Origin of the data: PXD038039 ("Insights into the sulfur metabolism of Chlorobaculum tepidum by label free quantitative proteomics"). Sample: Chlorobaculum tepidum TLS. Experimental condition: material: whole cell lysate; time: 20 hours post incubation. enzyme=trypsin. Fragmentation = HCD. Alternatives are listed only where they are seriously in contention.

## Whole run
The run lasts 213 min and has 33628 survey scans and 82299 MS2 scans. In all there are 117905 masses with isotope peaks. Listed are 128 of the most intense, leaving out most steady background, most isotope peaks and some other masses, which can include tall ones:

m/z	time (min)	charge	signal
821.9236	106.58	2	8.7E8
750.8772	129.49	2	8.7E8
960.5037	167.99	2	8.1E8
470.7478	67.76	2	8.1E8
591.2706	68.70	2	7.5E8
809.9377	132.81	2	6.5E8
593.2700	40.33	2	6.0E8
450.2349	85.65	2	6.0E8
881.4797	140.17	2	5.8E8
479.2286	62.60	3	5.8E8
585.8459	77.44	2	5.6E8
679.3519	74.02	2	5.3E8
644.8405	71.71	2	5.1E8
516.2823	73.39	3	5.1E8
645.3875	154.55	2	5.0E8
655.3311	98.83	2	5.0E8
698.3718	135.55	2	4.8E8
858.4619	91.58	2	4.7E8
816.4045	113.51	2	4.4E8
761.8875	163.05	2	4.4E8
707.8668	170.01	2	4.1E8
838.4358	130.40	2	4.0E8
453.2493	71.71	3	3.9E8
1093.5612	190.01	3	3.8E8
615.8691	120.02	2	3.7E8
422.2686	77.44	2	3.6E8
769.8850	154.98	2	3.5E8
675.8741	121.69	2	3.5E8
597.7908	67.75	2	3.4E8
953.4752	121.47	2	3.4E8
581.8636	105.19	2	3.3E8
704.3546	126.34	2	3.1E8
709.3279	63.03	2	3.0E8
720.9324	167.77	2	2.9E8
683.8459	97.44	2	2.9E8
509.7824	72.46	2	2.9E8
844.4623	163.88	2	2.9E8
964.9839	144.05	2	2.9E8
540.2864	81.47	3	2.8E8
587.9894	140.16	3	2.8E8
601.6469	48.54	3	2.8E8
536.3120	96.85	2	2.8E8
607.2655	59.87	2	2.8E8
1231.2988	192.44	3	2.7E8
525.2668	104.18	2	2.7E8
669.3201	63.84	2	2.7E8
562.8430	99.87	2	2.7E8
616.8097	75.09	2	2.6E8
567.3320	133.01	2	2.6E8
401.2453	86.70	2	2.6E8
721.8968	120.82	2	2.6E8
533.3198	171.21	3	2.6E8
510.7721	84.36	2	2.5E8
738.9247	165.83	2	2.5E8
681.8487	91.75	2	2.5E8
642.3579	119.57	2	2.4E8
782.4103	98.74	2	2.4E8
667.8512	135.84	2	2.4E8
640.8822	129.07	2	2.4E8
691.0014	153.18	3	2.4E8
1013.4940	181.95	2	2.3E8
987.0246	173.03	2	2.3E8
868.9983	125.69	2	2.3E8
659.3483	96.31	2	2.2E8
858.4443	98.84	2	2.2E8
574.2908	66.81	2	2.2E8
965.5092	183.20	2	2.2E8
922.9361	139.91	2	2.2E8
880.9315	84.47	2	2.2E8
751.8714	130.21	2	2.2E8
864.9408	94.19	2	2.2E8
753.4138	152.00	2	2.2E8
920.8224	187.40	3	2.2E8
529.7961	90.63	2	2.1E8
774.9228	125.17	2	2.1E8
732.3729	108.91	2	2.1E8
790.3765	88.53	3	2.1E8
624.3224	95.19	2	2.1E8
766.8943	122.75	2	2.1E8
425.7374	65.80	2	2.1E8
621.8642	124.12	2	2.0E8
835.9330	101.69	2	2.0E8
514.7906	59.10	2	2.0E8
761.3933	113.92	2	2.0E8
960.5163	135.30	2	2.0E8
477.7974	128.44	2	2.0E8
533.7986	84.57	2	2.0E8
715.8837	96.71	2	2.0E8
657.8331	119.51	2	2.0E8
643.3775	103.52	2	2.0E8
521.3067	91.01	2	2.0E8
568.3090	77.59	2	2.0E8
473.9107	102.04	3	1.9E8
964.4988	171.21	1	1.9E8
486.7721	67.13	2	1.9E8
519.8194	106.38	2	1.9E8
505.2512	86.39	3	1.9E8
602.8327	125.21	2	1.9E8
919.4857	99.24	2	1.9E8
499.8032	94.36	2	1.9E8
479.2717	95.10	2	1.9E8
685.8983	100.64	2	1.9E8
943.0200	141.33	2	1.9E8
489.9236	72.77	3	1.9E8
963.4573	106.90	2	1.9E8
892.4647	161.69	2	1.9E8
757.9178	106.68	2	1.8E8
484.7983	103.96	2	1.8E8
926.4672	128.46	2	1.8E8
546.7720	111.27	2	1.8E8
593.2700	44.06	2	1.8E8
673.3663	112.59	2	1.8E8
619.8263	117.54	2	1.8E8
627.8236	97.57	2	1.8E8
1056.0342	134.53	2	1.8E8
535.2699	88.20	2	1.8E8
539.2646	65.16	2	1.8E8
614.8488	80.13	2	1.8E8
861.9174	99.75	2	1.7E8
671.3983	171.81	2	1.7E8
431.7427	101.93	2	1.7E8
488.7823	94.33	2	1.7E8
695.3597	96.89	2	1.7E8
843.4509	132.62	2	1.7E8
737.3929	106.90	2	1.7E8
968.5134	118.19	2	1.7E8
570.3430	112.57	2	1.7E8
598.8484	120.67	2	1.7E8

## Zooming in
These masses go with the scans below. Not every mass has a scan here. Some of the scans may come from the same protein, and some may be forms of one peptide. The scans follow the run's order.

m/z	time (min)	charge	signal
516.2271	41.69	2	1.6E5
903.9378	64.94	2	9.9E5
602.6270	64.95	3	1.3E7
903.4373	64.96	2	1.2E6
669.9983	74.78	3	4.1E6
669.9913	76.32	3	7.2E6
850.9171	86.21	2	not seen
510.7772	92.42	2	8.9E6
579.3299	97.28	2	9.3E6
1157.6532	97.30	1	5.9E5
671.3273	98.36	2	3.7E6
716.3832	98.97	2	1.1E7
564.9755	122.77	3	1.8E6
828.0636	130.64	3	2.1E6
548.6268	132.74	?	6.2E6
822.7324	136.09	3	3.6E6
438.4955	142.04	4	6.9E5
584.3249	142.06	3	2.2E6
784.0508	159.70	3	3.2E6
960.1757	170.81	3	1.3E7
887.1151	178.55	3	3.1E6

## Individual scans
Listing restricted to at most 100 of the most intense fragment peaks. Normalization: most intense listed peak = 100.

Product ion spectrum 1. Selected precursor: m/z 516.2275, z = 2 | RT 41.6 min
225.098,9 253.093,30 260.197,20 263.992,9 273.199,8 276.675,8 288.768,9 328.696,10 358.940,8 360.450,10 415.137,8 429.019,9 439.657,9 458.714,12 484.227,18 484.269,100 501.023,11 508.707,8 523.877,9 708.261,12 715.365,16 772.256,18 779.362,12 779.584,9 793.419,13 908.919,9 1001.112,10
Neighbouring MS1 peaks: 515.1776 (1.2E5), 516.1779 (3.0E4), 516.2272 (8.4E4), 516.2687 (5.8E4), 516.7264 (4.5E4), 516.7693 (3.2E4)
Peptide: unknown

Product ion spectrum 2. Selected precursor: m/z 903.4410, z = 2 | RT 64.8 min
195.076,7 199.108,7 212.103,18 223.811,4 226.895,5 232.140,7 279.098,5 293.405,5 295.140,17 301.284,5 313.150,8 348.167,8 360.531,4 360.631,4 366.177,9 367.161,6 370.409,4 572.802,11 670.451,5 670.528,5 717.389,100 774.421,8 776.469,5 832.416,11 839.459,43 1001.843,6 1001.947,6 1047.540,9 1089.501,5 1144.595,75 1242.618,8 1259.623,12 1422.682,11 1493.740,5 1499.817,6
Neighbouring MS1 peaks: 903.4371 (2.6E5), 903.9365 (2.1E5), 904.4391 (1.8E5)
Peptide: NPTAYDPSKDPSSSLAR (prob. 0.99)
Source protein: Penicillin-binding protein 1 (ponA, Q8KFZ4)
Labelled peaks: 195.076 (b2-NH3) | 199.108 (internal PT) | 212.103 (b2) | 279.098 (internal YD) | 295.140 (b3-H2O) | 313.150 (b3) | 366.177 (b4-H2O) | 367.161 (b4-NH3) | 572.802 (y11++) | 717.389 (y7) | 832.416 (y8) | 1047.540 (y10) | 1144.595 (y11) | 1259.623 (y12) | 1422.682 (y13)

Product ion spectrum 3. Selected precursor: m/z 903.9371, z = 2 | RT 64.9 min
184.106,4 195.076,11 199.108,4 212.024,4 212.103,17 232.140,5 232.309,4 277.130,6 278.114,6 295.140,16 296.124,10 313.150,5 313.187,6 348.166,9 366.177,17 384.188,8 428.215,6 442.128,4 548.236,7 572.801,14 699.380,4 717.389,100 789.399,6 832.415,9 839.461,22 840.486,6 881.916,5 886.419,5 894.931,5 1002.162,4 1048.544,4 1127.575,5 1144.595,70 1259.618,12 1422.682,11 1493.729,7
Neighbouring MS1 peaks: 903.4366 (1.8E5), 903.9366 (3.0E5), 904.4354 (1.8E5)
Peptide: NPTAYDPSKDPSSSLAR picked at isotope +1 (prob. 0.90)
Source protein: Penicillin-binding protein 1 (ponA, Q8KFZ4)
Labelled peaks: 184.106 (a2) | 195.076 (b2-NH3) | 199.108 (internal PT) | 212.103 (b2) | 295.140 (b3-H2O) | 296.124 (b3-NH3) | 313.150 (b3) | 313.187 (internal PSK) | 366.177 (b4-H2O) | 384.188 (b4) | 428.215 (internal DPSK) | 548.236 (internal PTAYD) | 572.801 (y11++) | 699.380 (y7-H2O) | 717.389 (y7) | 832.415 (y8) | 894.931 (precursor-NH3++) | 1127.575 (y11-NH3) | 1144.595 (y11) | 1259.618 (y12) | 1422.682 (y13) | 1493.729 (y14)

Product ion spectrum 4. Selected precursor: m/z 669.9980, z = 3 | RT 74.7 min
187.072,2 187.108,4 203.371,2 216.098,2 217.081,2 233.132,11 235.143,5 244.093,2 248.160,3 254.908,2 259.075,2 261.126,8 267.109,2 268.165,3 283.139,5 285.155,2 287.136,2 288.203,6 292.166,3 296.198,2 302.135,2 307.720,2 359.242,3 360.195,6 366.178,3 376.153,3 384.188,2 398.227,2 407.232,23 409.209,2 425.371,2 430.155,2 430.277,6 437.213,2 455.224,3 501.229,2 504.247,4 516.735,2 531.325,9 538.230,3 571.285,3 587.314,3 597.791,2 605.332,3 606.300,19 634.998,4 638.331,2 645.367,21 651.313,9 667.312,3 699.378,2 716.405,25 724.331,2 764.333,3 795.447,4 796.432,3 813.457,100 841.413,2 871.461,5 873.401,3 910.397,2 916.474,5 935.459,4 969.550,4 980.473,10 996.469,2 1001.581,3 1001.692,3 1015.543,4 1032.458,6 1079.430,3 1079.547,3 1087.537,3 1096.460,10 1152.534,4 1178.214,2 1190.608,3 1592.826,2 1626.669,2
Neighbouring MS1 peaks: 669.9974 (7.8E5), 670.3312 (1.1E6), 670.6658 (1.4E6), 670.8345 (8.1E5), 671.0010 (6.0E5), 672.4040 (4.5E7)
Peptide: YKEM(ox)VNEEGVPANTALAR (prob. 0.99)
Source protein: Penicillin-binding protein 1 (ponA, Q8KFZ4)
Labelled peaks: 187.072 (internal EG) | 216.098 (internal NT) | 244.093 (internal NE) | 268.165 (internal VPA) | 283.139 (internal PAN) | 287.136 (internal ANT) | 292.166 (b2) | 359.242 (y3) | 376.153 (internal EM(ox)V) | 384.188 (internal PANT) | 398.227 (y8-H2O++) | 407.232 (y8++) | 430.155 (internal NEEG) | 430.277 (y4) | 455.224 (internal PANTA) | 504.247 (b4-CH4SO) | 531.325 (y5) | 645.367 (y6) | 667.312 (b5) | 699.378 (y7-NH3) | 716.405 (y7) | 764.333 (b6-NH3) | 795.447 (y8-H2O) | 796.432 (y8-NH3) | 813.457 (y8) | 873.401 (b16-NH3++) | 910.397 (b7) | 969.550 (y10) | 1032.458 (b9-CH4SO) | 1079.430 (b9-NH3) | 1096.460 (b9)
Apparently also in the isolation window: SVDTGNIITM(ox)DR [z=2] - 187.108 (b2) | 302.135 (b3) | 538.230 (y4) | 651.313 (y5) | 935.459 (y8)

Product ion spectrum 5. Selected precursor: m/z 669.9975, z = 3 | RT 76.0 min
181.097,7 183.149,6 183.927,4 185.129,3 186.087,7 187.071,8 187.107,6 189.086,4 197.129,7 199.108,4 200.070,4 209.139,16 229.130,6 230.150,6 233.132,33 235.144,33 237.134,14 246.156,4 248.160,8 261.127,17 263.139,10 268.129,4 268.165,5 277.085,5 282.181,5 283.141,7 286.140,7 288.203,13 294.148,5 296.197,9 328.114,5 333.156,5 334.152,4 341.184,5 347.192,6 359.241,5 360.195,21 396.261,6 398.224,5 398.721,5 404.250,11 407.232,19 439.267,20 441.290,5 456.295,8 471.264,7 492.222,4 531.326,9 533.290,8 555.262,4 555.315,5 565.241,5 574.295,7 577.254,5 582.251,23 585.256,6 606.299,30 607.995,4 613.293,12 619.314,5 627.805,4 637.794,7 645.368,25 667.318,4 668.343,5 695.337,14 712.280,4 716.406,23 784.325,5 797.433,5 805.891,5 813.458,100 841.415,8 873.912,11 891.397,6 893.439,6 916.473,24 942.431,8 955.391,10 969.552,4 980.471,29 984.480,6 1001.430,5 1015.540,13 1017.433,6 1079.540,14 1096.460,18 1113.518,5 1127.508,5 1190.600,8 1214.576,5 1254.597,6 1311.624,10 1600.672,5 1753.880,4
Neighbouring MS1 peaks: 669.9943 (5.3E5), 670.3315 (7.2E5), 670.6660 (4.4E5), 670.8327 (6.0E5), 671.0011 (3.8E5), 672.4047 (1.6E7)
Same precursor as scan 4. The peaks in common include that scan's b9, y3, y5, y6, y7, y8, y8++ and y10.
Peptide: YKEM(ox)VNEEGVPANTALAR (prob. 0.99)
Source protein: Penicillin-binding protein 1 (ponA, Q8KFZ4)
Labelled peaks: 229.130 (y2-NH3) | 246.156 (y2) | 268.129 (internal EGV-H2O) | 268.165 (internal VPA) | 283.141 (internal PAN) | 286.140 (internal EGV) | 359.241 (y3) | 398.224 (y8-H2O++) | 398.721 (y8-NH3++) | 407.232 (y8++) | 531.326 (y5) | 637.794 (b11-H2O++) | 645.368 (y6) | 667.318 (b5) | 716.406 (y7) | 813.458 (y8) | 969.552 (y10) | 1096.460 (b9)
Apparently also in the isolation window: HVDTEIPTEEQIHEAEK [z=3] - 237.134 (b2) | 347.192 (y3) | 582.251 (b5) | 613.293 (y5) | 695.337 (b6) | 893.439 (b8)

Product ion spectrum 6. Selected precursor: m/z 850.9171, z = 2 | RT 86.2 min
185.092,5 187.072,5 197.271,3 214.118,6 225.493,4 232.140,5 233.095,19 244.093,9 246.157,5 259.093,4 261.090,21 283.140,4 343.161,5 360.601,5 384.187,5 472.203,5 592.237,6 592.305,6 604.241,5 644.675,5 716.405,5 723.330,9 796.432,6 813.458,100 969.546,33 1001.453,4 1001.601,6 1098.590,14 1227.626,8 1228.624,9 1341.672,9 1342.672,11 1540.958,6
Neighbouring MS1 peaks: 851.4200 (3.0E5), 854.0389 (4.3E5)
Compared with scan 5, the neutral mass is about 307.15 Da lighter. The peaks in common include scan 5's y2, y7, y8 and y10.
Peptide: EMVNEEGVPANTALAR (prob. 0.99)
Source protein: Penicillin-binding protein 1 (ponA, Q8KFZ4)
Labelled peaks: 187.072 (internal EG) | 214.118 (internal VN) | 233.095 (a2) | 244.093 (internal NE) | 246.157 (y2) | 259.093 (internal EE) | 261.090 (b2) | 283.140 (internal PAN) | 343.161 (internal VNE) | 384.187 (internal PANT) | 472.203 (internal VNEE) | 716.405 (y7) | 796.432 (y8-NH3) | 813.458 (y8) | 969.546 (y10) | 1098.590 (y11) | 1227.626 (y12) | 1228.624 (y12 M+1) | 1341.672 (y13) | 1342.672 (y13 M+1)

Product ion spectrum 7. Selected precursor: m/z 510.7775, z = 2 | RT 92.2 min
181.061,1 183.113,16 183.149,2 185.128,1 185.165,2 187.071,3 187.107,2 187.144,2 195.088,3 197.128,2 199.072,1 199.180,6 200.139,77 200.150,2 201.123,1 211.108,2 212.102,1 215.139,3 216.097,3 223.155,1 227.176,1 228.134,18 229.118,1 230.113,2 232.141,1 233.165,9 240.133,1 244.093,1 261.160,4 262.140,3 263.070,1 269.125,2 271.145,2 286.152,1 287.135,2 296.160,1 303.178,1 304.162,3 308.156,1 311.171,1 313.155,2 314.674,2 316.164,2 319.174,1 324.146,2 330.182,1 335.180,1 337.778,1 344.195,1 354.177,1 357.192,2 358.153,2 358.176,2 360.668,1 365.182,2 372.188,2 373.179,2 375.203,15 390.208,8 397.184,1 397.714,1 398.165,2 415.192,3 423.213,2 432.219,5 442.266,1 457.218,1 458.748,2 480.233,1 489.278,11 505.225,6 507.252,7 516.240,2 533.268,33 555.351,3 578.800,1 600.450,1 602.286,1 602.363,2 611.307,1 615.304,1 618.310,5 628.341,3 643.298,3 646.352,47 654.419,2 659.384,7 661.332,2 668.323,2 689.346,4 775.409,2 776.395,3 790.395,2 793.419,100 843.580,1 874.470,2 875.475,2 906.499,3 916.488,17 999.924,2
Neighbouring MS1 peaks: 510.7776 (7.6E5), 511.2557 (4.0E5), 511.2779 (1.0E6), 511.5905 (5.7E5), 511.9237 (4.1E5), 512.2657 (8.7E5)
Peptide: NLFLTQER (prob. 0.99)
Source protein: Penicillin-binding protein 1 (ponA, Q8KFZ4)
Labelled peaks: 187.144 (internal LT-CO) | 197.128 (internal LT-H2O) | 200.139 (a2) | 211.108 (b2-NH3) | 212.102 (internal TQ-H2O) | 215.139 (internal LT) | 228.134 (b2) | 230.113 (internal TQ) | 233.165 (internal LF-CO) | 261.160 (internal LF) | 286.152 (y2-H2O) | 287.135 (y2-NH3) | 304.162 (y2) | 314.674 (y5-H2O++) | 357.192 (b3-H2O) | 358.176 (b3-NH3) | 375.203 (b3) | 415.192 (y3-NH3) | 432.219 (y3) | 516.240 (y4-NH3) | 533.268 (y4) | 628.341 (y5-H2O) | 646.352 (y5) | 775.409 (y6-H2O) | 776.395 (y6-NH3) | 793.419 (y6) | 906.499 (y7)
Apparently also in the isolation window: AKELLVSQGIVSQR [z=3] - 303.178 (y2) | 390.208 (y3) | 442.266 (b4) | 489.278 (y4) | 555.351 (b5) | 602.363 (y5) | 654.419 (b6) | 659.384 (y6) | 874.470 (y8)

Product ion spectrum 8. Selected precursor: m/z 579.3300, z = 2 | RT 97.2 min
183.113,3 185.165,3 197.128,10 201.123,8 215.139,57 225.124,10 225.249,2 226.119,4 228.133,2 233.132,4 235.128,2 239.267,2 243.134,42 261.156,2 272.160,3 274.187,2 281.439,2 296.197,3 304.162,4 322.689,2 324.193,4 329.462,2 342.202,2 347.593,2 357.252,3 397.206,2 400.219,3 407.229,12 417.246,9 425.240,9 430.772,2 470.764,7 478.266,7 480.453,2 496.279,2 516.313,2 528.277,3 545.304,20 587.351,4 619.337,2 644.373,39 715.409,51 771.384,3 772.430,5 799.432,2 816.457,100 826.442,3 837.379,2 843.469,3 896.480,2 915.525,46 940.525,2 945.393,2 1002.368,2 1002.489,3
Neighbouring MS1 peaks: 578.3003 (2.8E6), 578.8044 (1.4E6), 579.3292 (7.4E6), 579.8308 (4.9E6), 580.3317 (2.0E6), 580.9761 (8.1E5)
Peptide: ELVTAVQLER (prob. 0.99)
Source protein: Penicillin-binding protein 1 (ponA, Q8KFZ4)
Labelled peaks: 183.113 (internal VT-H2O) | 201.123 (internal VT) | 215.139 (a2) | 225.124 (b2-H2O) | 228.133 (internal VQ) | 243.134 (b2) | 272.160 (internal VTA) | 304.162 (y2) | 322.689 (y5++) | 324.193 (b3-H2O) | 342.202 (b3) | 400.219 (y3-NH3) | 417.246 (y3) | 425.240 (b4-H2O) | 496.279 (b5-H2O) | 528.277 (y4-NH3) | 545.304 (y4) | 644.373 (y5) | 715.409 (y6) | 799.432 (y7-NH3) | 816.457 (y7) | 915.525 (y8)

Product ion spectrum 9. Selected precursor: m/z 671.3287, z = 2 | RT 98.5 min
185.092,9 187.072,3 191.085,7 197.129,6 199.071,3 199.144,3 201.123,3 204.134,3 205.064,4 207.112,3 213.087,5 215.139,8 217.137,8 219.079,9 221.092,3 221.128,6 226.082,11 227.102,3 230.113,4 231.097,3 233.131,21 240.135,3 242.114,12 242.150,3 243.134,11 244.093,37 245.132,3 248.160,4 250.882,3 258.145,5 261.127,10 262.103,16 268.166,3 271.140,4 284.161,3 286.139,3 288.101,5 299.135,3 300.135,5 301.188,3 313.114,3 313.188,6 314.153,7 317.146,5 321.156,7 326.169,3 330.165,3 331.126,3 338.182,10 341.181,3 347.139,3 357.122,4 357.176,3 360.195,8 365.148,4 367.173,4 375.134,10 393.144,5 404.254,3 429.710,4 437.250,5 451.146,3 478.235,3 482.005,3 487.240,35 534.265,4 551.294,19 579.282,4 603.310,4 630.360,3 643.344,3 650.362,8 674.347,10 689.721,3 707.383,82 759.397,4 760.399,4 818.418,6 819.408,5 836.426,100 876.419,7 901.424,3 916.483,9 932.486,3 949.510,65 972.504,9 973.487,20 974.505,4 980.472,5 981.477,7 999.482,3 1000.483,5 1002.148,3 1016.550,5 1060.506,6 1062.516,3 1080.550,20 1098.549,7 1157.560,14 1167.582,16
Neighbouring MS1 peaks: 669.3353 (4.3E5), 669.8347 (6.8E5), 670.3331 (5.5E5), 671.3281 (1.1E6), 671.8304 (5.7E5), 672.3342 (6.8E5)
Peptide: SSSMLEGVNVYR (prob. 0.99)
Source protein: Penicillin-binding protein 1 (ponA, Q8KFZ4)
Labelled peaks: 187.072 (internal EG) | 191.085 (internal SM-CO) | 215.139 (internal LE-CO) | 217.137 (internal ML-CO) | 219.079 (internal SM) | 243.134 (internal LE) | 244.093 (b3-H2O) | 245.132 (internal ML) | 262.103 (b3) | 271.140 (internal GVN) | 286.139 (internal EGV) | 313.188 (internal VNV) | 321.156 (y2-NH3) | 338.182 (y2) | 365.148 (a4) | 375.134 (b4-H2O) | 393.144 (b4) | 437.250 (y3) | 534.265 (y4-NH3) | 551.294 (y4) | 650.362 (y5) | 707.383 (y6) | 818.418 (y7-H2O) | 836.426 (y7) | 932.486 (y8-NH3) | 949.510 (y8) | 1080.550 (y9) | 1167.582 (y10)

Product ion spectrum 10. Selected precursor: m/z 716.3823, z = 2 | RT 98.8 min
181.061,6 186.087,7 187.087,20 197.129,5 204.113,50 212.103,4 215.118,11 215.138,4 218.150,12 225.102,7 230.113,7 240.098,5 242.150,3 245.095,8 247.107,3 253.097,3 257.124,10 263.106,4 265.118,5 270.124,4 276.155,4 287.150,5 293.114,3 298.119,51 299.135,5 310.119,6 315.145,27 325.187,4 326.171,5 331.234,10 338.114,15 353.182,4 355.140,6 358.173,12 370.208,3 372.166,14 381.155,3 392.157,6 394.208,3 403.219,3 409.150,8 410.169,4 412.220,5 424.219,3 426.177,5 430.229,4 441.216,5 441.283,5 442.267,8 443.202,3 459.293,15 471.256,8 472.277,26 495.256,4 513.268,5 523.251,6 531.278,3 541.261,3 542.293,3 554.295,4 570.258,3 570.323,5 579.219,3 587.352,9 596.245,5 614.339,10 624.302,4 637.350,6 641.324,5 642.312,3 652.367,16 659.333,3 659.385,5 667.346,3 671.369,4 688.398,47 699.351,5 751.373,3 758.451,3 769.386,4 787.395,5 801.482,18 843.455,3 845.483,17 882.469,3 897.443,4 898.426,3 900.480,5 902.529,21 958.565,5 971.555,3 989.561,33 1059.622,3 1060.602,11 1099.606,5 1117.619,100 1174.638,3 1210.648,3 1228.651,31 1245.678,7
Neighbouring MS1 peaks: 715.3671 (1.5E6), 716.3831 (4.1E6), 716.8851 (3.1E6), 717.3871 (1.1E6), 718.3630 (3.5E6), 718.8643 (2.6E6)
Peptide: WQGASTITQQLAK (prob. 0.99)
Source protein: Penicillin-binding protein 1 (ponA, Q8KFZ4)
Labelled peaks: 186.087 (internal QG) | 197.129 (internal TI-H2O) | 212.103 (internal TQ-H2O) | 215.138 (internal TI) | 218.150 (y2) | 230.113 (internal TQ) | 242.150 (internal QL) | 257.124 (internal QQ) | 287.150 (a2) | 298.119 (b2-NH3) | 315.145 (b2) | 331.234 (y3) | 355.140 (b3-NH3) | 358.173 (internal TQQ) | 370.208 (internal QQL) | 372.166 (b3) | 403.219 (internal STIT) | 426.177 (b4-NH3) | 441.283 (y4-H2O) | 442.267 (y4-NH3) | 443.202 (b4) | 459.293 (y4) | 471.256 (internal ITQQ) | 570.323 (y5-NH3) | 587.352 (y5) | 614.339 (y12-H2O++) | 671.369 (y6-NH3) | 688.398 (y6) | 801.482 (y7) | 902.529 (y8) | 971.555 (y9-H2O) | 989.561 (y9) | 1060.602 (y10) | 1099.606 (y11-H2O) | 1117.619 (y11) | 1228.651 (y12-NH3) | 1245.678 (y12)

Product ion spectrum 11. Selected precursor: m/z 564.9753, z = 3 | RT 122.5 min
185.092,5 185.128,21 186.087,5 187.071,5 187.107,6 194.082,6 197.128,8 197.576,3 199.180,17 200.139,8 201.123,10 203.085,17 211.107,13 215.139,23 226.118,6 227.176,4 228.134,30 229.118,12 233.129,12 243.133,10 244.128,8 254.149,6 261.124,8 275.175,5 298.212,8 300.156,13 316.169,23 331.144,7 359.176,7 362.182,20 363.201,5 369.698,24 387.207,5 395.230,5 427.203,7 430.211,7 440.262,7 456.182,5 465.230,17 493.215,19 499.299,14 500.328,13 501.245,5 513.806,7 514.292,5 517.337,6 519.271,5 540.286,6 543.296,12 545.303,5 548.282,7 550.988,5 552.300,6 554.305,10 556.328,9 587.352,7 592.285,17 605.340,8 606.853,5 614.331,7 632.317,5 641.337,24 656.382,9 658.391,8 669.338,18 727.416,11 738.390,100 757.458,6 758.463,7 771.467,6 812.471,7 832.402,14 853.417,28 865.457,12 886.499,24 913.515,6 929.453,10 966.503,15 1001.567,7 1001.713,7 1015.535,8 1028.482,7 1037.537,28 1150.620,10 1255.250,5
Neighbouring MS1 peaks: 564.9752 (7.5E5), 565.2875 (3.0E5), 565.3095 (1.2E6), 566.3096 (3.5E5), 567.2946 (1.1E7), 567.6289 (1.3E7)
Peptide: VQMALIALDPSNGHVK (prob. 0.99)
Source protein: Penicillin-binding protein 1 (ponA, Q8KFZ4)
Labelled peaks: 200.139 (a2) | 211.107 (b2-NH3) | 228.134 (b2) | 298.212 (internal ALI) | 300.156 (internal ALD) | 316.169 (internal MAL) | 331.144 (internal QMA) | 359.176 (b3) | 369.698 (y7++) | 430.211 (b4) | 440.262 (y4) | 493.215 (internal PSNGH) | 519.271 (y10++) | 543.296 (b5) | 554.305 (y5) | 592.285 (internal PSNGHV) | 641.337 (y6) | 656.382 (b6) | 727.416 (b7) | 738.390 (y7) | 853.417 (y8) | 966.503 (y9) | 1037.537 (y10) | 1150.620 (y11)

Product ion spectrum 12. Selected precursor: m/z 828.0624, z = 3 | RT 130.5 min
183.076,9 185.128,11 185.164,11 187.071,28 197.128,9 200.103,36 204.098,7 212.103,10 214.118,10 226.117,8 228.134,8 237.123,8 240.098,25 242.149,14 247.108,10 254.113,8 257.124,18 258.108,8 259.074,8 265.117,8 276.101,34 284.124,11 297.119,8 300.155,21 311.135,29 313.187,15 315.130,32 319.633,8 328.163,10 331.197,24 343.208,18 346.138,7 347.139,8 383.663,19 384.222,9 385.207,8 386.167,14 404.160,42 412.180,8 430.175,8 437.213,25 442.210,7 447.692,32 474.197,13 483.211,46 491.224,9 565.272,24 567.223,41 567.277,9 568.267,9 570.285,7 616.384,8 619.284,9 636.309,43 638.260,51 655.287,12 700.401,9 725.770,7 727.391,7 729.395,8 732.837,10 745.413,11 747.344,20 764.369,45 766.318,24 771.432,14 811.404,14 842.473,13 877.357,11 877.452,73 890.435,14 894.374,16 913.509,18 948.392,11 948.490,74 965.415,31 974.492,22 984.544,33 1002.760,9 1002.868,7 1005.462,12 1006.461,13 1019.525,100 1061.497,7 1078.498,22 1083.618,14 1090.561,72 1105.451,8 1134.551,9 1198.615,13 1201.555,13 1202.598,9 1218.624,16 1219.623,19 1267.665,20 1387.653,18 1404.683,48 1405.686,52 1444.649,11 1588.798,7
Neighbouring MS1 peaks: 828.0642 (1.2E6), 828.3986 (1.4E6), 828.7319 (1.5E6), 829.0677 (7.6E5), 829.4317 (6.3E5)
Peptide: M(ox)QQYAQQAIGEQAAALQAQFDR (prob. 0.99)
Source protein: Penicillin-binding protein 1 (ponA, Q8KFZ4)
Labelled peaks: 185.128 (internal AI) | 187.071 (internal GE) | 200.103 (internal AQ) | 212.103 (b2-CH4SO) | 214.118 (internal AAA) | 240.098 (internal EQ-H2O) | 242.149 (internal LQ) | 257.124 (internal QQ) | 258.108 (internal EQ) | 259.074 (b2-NH3) | 276.101 (b2) | 297.119 (internal GEQ-H2O) | 300.155 (internal IGE) | 313.187 (internal QAI) | 315.130 (internal GEQ) | 328.163 (internal AQQ) | 384.222 (internal AALQ) | 386.167 (internal GEQA) | 404.160 (b3) | 437.213 (y3) | 491.224 (internal QQYA) | 565.272 (y4) | 567.223 (b4) | 619.284 (y5-NH3) | 636.309 (y5) | 638.260 (b5) | 747.344 (y6-NH3) | 764.369 (y6) | 766.318 (b6) | 877.357 (b7-NH3) | 877.452 (y7) | 894.374 (b7) | 948.392 (b8-NH3) | 948.490 (y8) | 965.415 (b8) | 1019.525 (y9) | 1078.498 (b9) | 1090.561 (y10) | 1218.624 (y11) | 1219.623 (y11 M+1) | 1387.653 (y13-NH3) | 1404.683 (y13) | 1405.686 (y13 M+1) | 1588.798 (y15)

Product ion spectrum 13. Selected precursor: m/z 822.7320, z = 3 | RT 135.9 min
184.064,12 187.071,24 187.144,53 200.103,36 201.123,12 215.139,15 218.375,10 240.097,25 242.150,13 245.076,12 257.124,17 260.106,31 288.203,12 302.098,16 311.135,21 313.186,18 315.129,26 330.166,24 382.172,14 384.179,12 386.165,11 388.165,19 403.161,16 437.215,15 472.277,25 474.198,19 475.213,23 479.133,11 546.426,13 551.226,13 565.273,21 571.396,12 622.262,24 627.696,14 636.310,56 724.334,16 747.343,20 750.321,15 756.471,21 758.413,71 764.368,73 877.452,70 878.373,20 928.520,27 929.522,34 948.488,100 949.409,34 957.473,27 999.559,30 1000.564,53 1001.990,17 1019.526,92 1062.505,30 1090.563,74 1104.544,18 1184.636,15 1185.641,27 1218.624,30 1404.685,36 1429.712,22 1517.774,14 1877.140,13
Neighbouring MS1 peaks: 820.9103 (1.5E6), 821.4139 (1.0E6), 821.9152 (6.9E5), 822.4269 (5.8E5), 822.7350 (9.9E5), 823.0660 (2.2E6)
Relative to scan 12, the neutral mass is about 15.99 Da lighter. The peaks in common include scan 12's y5, y6, y7, y8, y9, y10, y11 and y13. Moved by the same mass: scan 12's b2 to 260.106, b3 to 388.165, b4 to 551.226, b5 to 622.262, b6 to 750.321.
Peptide: MQQYAQQAIGEQAAALQAQFDR (prob. 0.99)
Source protein: Penicillin-binding protein 1 (ponA, Q8KFZ4)
Labelled peaks: 187.071 (internal GE) | 200.103 (internal AQ) | 242.150 (internal LQ) | 257.124 (internal QQ) | 260.106 (b2) | 313.186 (internal QAI) | 315.129 (internal GEQ) | 386.165 (internal GEQA) | 388.165 (b3) | 437.215 (y3) | 551.226 (b4) | 565.273 (y4) | 622.262 (b5) | 636.310 (y5) | 747.343 (y6-NH3) | 750.321 (b6) | 764.368 (y6) | 877.452 (y7) | 948.488 (y8) | 1019.526 (y9) | 1062.505 (b9) | 1090.563 (y10) | 1218.624 (y11) | 1404.685 (y13) | 1517.774 (y14)

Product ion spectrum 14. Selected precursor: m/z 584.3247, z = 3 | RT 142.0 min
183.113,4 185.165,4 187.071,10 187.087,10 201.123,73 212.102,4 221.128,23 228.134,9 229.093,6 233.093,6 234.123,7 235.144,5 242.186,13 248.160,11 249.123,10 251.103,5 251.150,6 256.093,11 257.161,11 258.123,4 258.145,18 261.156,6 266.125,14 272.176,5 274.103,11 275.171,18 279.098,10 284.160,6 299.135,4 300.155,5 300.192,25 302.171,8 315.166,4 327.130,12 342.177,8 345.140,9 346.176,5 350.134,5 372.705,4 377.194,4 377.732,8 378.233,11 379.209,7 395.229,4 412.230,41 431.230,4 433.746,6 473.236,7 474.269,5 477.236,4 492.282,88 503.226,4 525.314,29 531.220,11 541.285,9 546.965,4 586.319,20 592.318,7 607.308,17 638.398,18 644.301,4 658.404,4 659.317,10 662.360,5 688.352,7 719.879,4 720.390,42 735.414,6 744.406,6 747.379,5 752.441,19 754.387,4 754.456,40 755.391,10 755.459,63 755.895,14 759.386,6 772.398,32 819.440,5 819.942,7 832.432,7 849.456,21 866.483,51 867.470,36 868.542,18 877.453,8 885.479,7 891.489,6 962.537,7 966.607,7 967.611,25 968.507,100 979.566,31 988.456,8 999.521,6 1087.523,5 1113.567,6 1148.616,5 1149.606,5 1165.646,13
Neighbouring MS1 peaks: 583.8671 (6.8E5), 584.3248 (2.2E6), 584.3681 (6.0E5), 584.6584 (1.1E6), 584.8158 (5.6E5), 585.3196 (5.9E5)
Peptide: LKADSAWLNNLLHQK (prob. 0.99)
Source protein: Penicillin-binding protein 1 (ponA, Q8KFZ4)
Labelled peaks: 242.186 (b2) | 256.093 (internal ADS-H2O) | 257.161 (y2-H2O) | 258.145 (b5++) | 274.103 (internal ADS) | 275.171 (y2) | 315.166 (internal KAD) | 342.177 (internal LNN) | 345.140 (internal ADSA) | 379.209 (internal LHQ) | 412.230 (y3) | 433.746 (y7++) | 525.314 (y4) | 586.319 (b6) | 638.398 (y5) | 662.360 (y11++) | 719.879 (y12++) | 735.414 (y6-NH3) | 744.406 (a7) | 752.441 (y6) | 754.387 (b7-H2O) | 755.391 (y13++) | 755.895 (y13++ M+1) | 772.398 (b7) | 819.440 (y14++) | 819.942 (y14++ M+1) | 849.456 (y7-NH3) | 866.483 (y7) | 867.470 (b8-H2O) | 885.479 (b8) | 962.537 (y8-NH3) | 979.566 (y8) | 999.521 (b9) | 1113.567 (b10) | 1148.616 (y9-NH3) | 1165.646 (y9)

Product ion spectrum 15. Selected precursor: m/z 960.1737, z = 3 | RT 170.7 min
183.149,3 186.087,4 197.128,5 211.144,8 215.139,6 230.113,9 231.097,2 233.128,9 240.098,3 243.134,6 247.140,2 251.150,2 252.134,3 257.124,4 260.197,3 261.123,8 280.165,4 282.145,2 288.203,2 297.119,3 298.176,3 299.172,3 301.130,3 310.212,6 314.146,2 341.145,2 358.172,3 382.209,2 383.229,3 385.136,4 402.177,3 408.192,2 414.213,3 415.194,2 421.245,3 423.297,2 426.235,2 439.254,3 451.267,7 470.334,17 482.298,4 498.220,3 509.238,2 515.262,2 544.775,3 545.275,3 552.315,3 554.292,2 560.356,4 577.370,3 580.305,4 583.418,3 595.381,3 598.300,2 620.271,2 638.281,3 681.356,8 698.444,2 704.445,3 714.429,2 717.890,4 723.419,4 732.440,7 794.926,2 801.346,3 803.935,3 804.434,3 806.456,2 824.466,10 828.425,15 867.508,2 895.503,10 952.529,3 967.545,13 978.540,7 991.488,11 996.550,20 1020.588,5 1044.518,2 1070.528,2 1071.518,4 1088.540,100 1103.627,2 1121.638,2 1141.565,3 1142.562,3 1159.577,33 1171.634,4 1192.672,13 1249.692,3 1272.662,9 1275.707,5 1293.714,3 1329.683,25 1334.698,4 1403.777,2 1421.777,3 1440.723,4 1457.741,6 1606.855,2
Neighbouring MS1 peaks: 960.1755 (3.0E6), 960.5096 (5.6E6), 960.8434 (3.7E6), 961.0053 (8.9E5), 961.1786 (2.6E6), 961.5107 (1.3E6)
Peptide: ATPLVLHYTPVTQQGLAPYFTEYIR (prob. 0.99)
Source protein: Penicillin-binding protein 1 (ponA, Q8KFZ4)
Labelled peaks: 183.149 (internal PL-CO) | 186.087 (internal QG) | 197.128 (internal PV) | 211.144 (internal PL) | 230.113 (internal TQ) | 231.097 (internal TE) | 233.128 (internal PY-CO) | 251.150 (internal LH) | 252.134 (b3-H2O) | 257.124 (internal QQ) | 261.123 (internal PY) | 280.165 (internal TPV-H2O) | 282.145 (y4-NH3++) | 288.203 (y2) | 298.176 (internal TPV) | 299.172 (internal QGL) | 301.130 (internal HY) | 310.212 (internal PLV) | 314.146 (internal QQG) | 358.172 (internal TQQ) | 383.229 (b4) | 402.177 (internal HYT) | 408.192 (internal PYF) | 414.213 (internal LHY) | 415.194 (internal TQQG) | 423.297 (internal PLVL) | 426.235 (internal PVTQ) | 439.254 (b8-H2O++) | 451.267 (y3) | 482.298 (b5) | 509.238 (internal PYFT) | 515.262 (internal LHYT) | 544.775 (y8++) | 545.275 (y8++ M+1) | 554.292 (internal PVTQQ) | 560.356 (internal PLVLH) | 577.370 (b6-H2O) | 580.305 (y4) | 595.381 (b6) | 638.281 (internal PYFTE) | 681.356 (y5) | 704.445 (a7) | 714.429 (b7-H2O) | 723.419 (internal PLVLHY) | 732.440 (b7) | 794.926 (b15-H2O++) | 801.346 (internal PYFTEY) | 803.935 (b15++) | 804.434 (b15++ M+1) | 828.425 (y6) | 867.508 (a8) | 895.503 (b8) | 978.540 (b9-H2O) | 991.488 (y7) | 996.550 (b9) | 1070.528 (y8-H2O) | 1071.518 (y8-NH3) | 1088.540 (y8) | 1141.565 (y9-H2O) | 1142.562 (y9-H2O M+1) | 1159.577 (y9) | 1192.672 (b11) | 1272.662 (y10) | 1275.707 (b12-H2O) | 1293.714 (b12) | 1329.683 (y11) | 1403.777 (b13-H2O) | 1421.777 (b13) | 1440.723 (y12-NH3) | 1457.741 (y12) | 1606.855 (b15)
Apparently also in the isolation window: ELLTEYGFPGDDIPIIK [z=2] - 243.134 (b2) | 260.197 (y2) | 470.334 (y4) | 583.418 (y5) | 698.444 (y6) | 967.545 (y9) | 1171.634 (y11) | 1334.698 (y12)

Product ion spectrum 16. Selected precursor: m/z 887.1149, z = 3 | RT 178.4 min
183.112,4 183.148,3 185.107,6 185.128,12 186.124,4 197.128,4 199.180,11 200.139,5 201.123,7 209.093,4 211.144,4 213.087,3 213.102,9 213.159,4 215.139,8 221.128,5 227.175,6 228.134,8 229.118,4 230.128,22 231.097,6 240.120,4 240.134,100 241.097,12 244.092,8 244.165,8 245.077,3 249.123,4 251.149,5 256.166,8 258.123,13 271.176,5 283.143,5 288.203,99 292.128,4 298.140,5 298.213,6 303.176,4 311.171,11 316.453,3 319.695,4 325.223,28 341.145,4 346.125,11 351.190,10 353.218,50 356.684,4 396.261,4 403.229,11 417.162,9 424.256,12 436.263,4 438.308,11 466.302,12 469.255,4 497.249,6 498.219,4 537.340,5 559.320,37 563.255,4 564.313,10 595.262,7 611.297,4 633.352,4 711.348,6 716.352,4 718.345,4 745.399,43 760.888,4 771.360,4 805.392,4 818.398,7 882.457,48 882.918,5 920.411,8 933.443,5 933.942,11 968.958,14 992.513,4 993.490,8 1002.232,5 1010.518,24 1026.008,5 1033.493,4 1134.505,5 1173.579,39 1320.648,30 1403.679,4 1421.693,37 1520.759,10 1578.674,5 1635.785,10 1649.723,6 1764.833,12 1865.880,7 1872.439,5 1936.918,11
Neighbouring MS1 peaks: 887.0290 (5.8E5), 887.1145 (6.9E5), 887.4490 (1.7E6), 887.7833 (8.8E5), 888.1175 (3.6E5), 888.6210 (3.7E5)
Peptide: WAPAALIATEDVTFYQHWGVDLR (prob. 0.99)
Source protein: Penicillin-binding protein 1 (ponA, Q8KFZ4)
Labelled peaks: 183.112 (internal VT-H2O) | 185.128 (internal AL) | 199.180 (internal LI-CO) | 201.123 (internal VT) | 213.087 (internal TE-H2O) | 221.128 (internal TF-CO) | 227.175 (internal LI) | 229.118 (internal DL) | 230.128 (a2) | 231.097 (internal TE) | 240.134 (internal APA) | 245.077 (internal ED) | 249.123 (internal TF) | 256.166 (internal AAL) | 258.123 (b2) | 271.176 (y2-NH3) | 288.203 (y2) | 292.128 (internal YQ) | 298.213 (internal ALI) | 311.171 (internal APAA) | 346.125 (internal TED) | 353.218 (internal PAAL) | 403.229 (y3) | 417.162 (internal ATED) | 466.302 (internal PAALI) | 469.255 (a5) | 497.249 (b5) | 537.340 (internal PAALIA) | 559.320 (y5) | 711.348 (y11++) | 745.399 (y6) | 760.888 (y12++) | 818.398 (y13++) | 882.457 (y7) | 882.918 (y14++) | 933.443 (y15++) | 933.942 (y15++ M+1) | 968.958 (y16++) | 992.513 (y8-H2O) | 993.490 (y8-NH3) | 1010.518 (y8) | 1173.579 (y9) | 1320.648 (y10) | 1403.679 (y11-H2O) | 1421.693 (y11) | 1520.759 (y12) | 1635.785 (y13) | 1764.833 (y14) | 1865.880 (y15) | 1936.918 (y16)

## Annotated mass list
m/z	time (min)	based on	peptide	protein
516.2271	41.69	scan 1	unlabelled	-
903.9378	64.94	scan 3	NPTAYDPSKDPSSSLAR picked at isotope +1	ponA
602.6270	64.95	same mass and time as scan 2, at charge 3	NPTAYDPSKDPSSSLAR	ponA
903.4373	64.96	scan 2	NPTAYDPSKDPSSSLAR	ponA
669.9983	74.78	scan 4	YKEM(ox)VNEEGVPANTALAR	ponA
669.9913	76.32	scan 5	YKEM(ox)VNEEGVPANTALAR	ponA
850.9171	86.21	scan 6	EMVNEEGVPANTALAR	ponA
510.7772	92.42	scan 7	NLFLTQER	ponA
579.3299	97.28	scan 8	ELVTAVQLER	ponA
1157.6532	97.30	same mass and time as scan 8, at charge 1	ELVTAVQLER	ponA
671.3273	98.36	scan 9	SSSMLEGVNVYR	ponA
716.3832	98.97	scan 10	WQGASTITQQLAK	ponA
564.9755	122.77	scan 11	VQMALIALDPSNGHVK	ponA
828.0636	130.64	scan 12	M(ox)QQYAQQAIGEQAAALQAQFDR	ponA
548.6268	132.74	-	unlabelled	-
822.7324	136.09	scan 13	MQQYAQQAIGEQAAALQAQFDR	ponA
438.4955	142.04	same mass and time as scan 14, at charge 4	LKADSAWLNNLLHQK	ponA
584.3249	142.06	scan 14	LKADSAWLNNLLHQK	ponA
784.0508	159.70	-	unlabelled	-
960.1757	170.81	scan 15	ATPLVLHYTPVTQQGLAPYFTEYIR	ponA
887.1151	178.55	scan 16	WAPAALIATEDVTFYQHWGVDLR	ponA

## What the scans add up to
- Scans 2, 3, 4, 5, 6, 7, 8, 9, 10, 11, 12, 13, 14, 15 and 16: 12 peptides of Penicillin-binding protein 1 (ponA, Q8KFZ4). These scans cover residues 76-98, 115-135, 143-152, 205-221, 245-269, 274-285, 298-319, 338-370 and 373-388 of its 763 residues.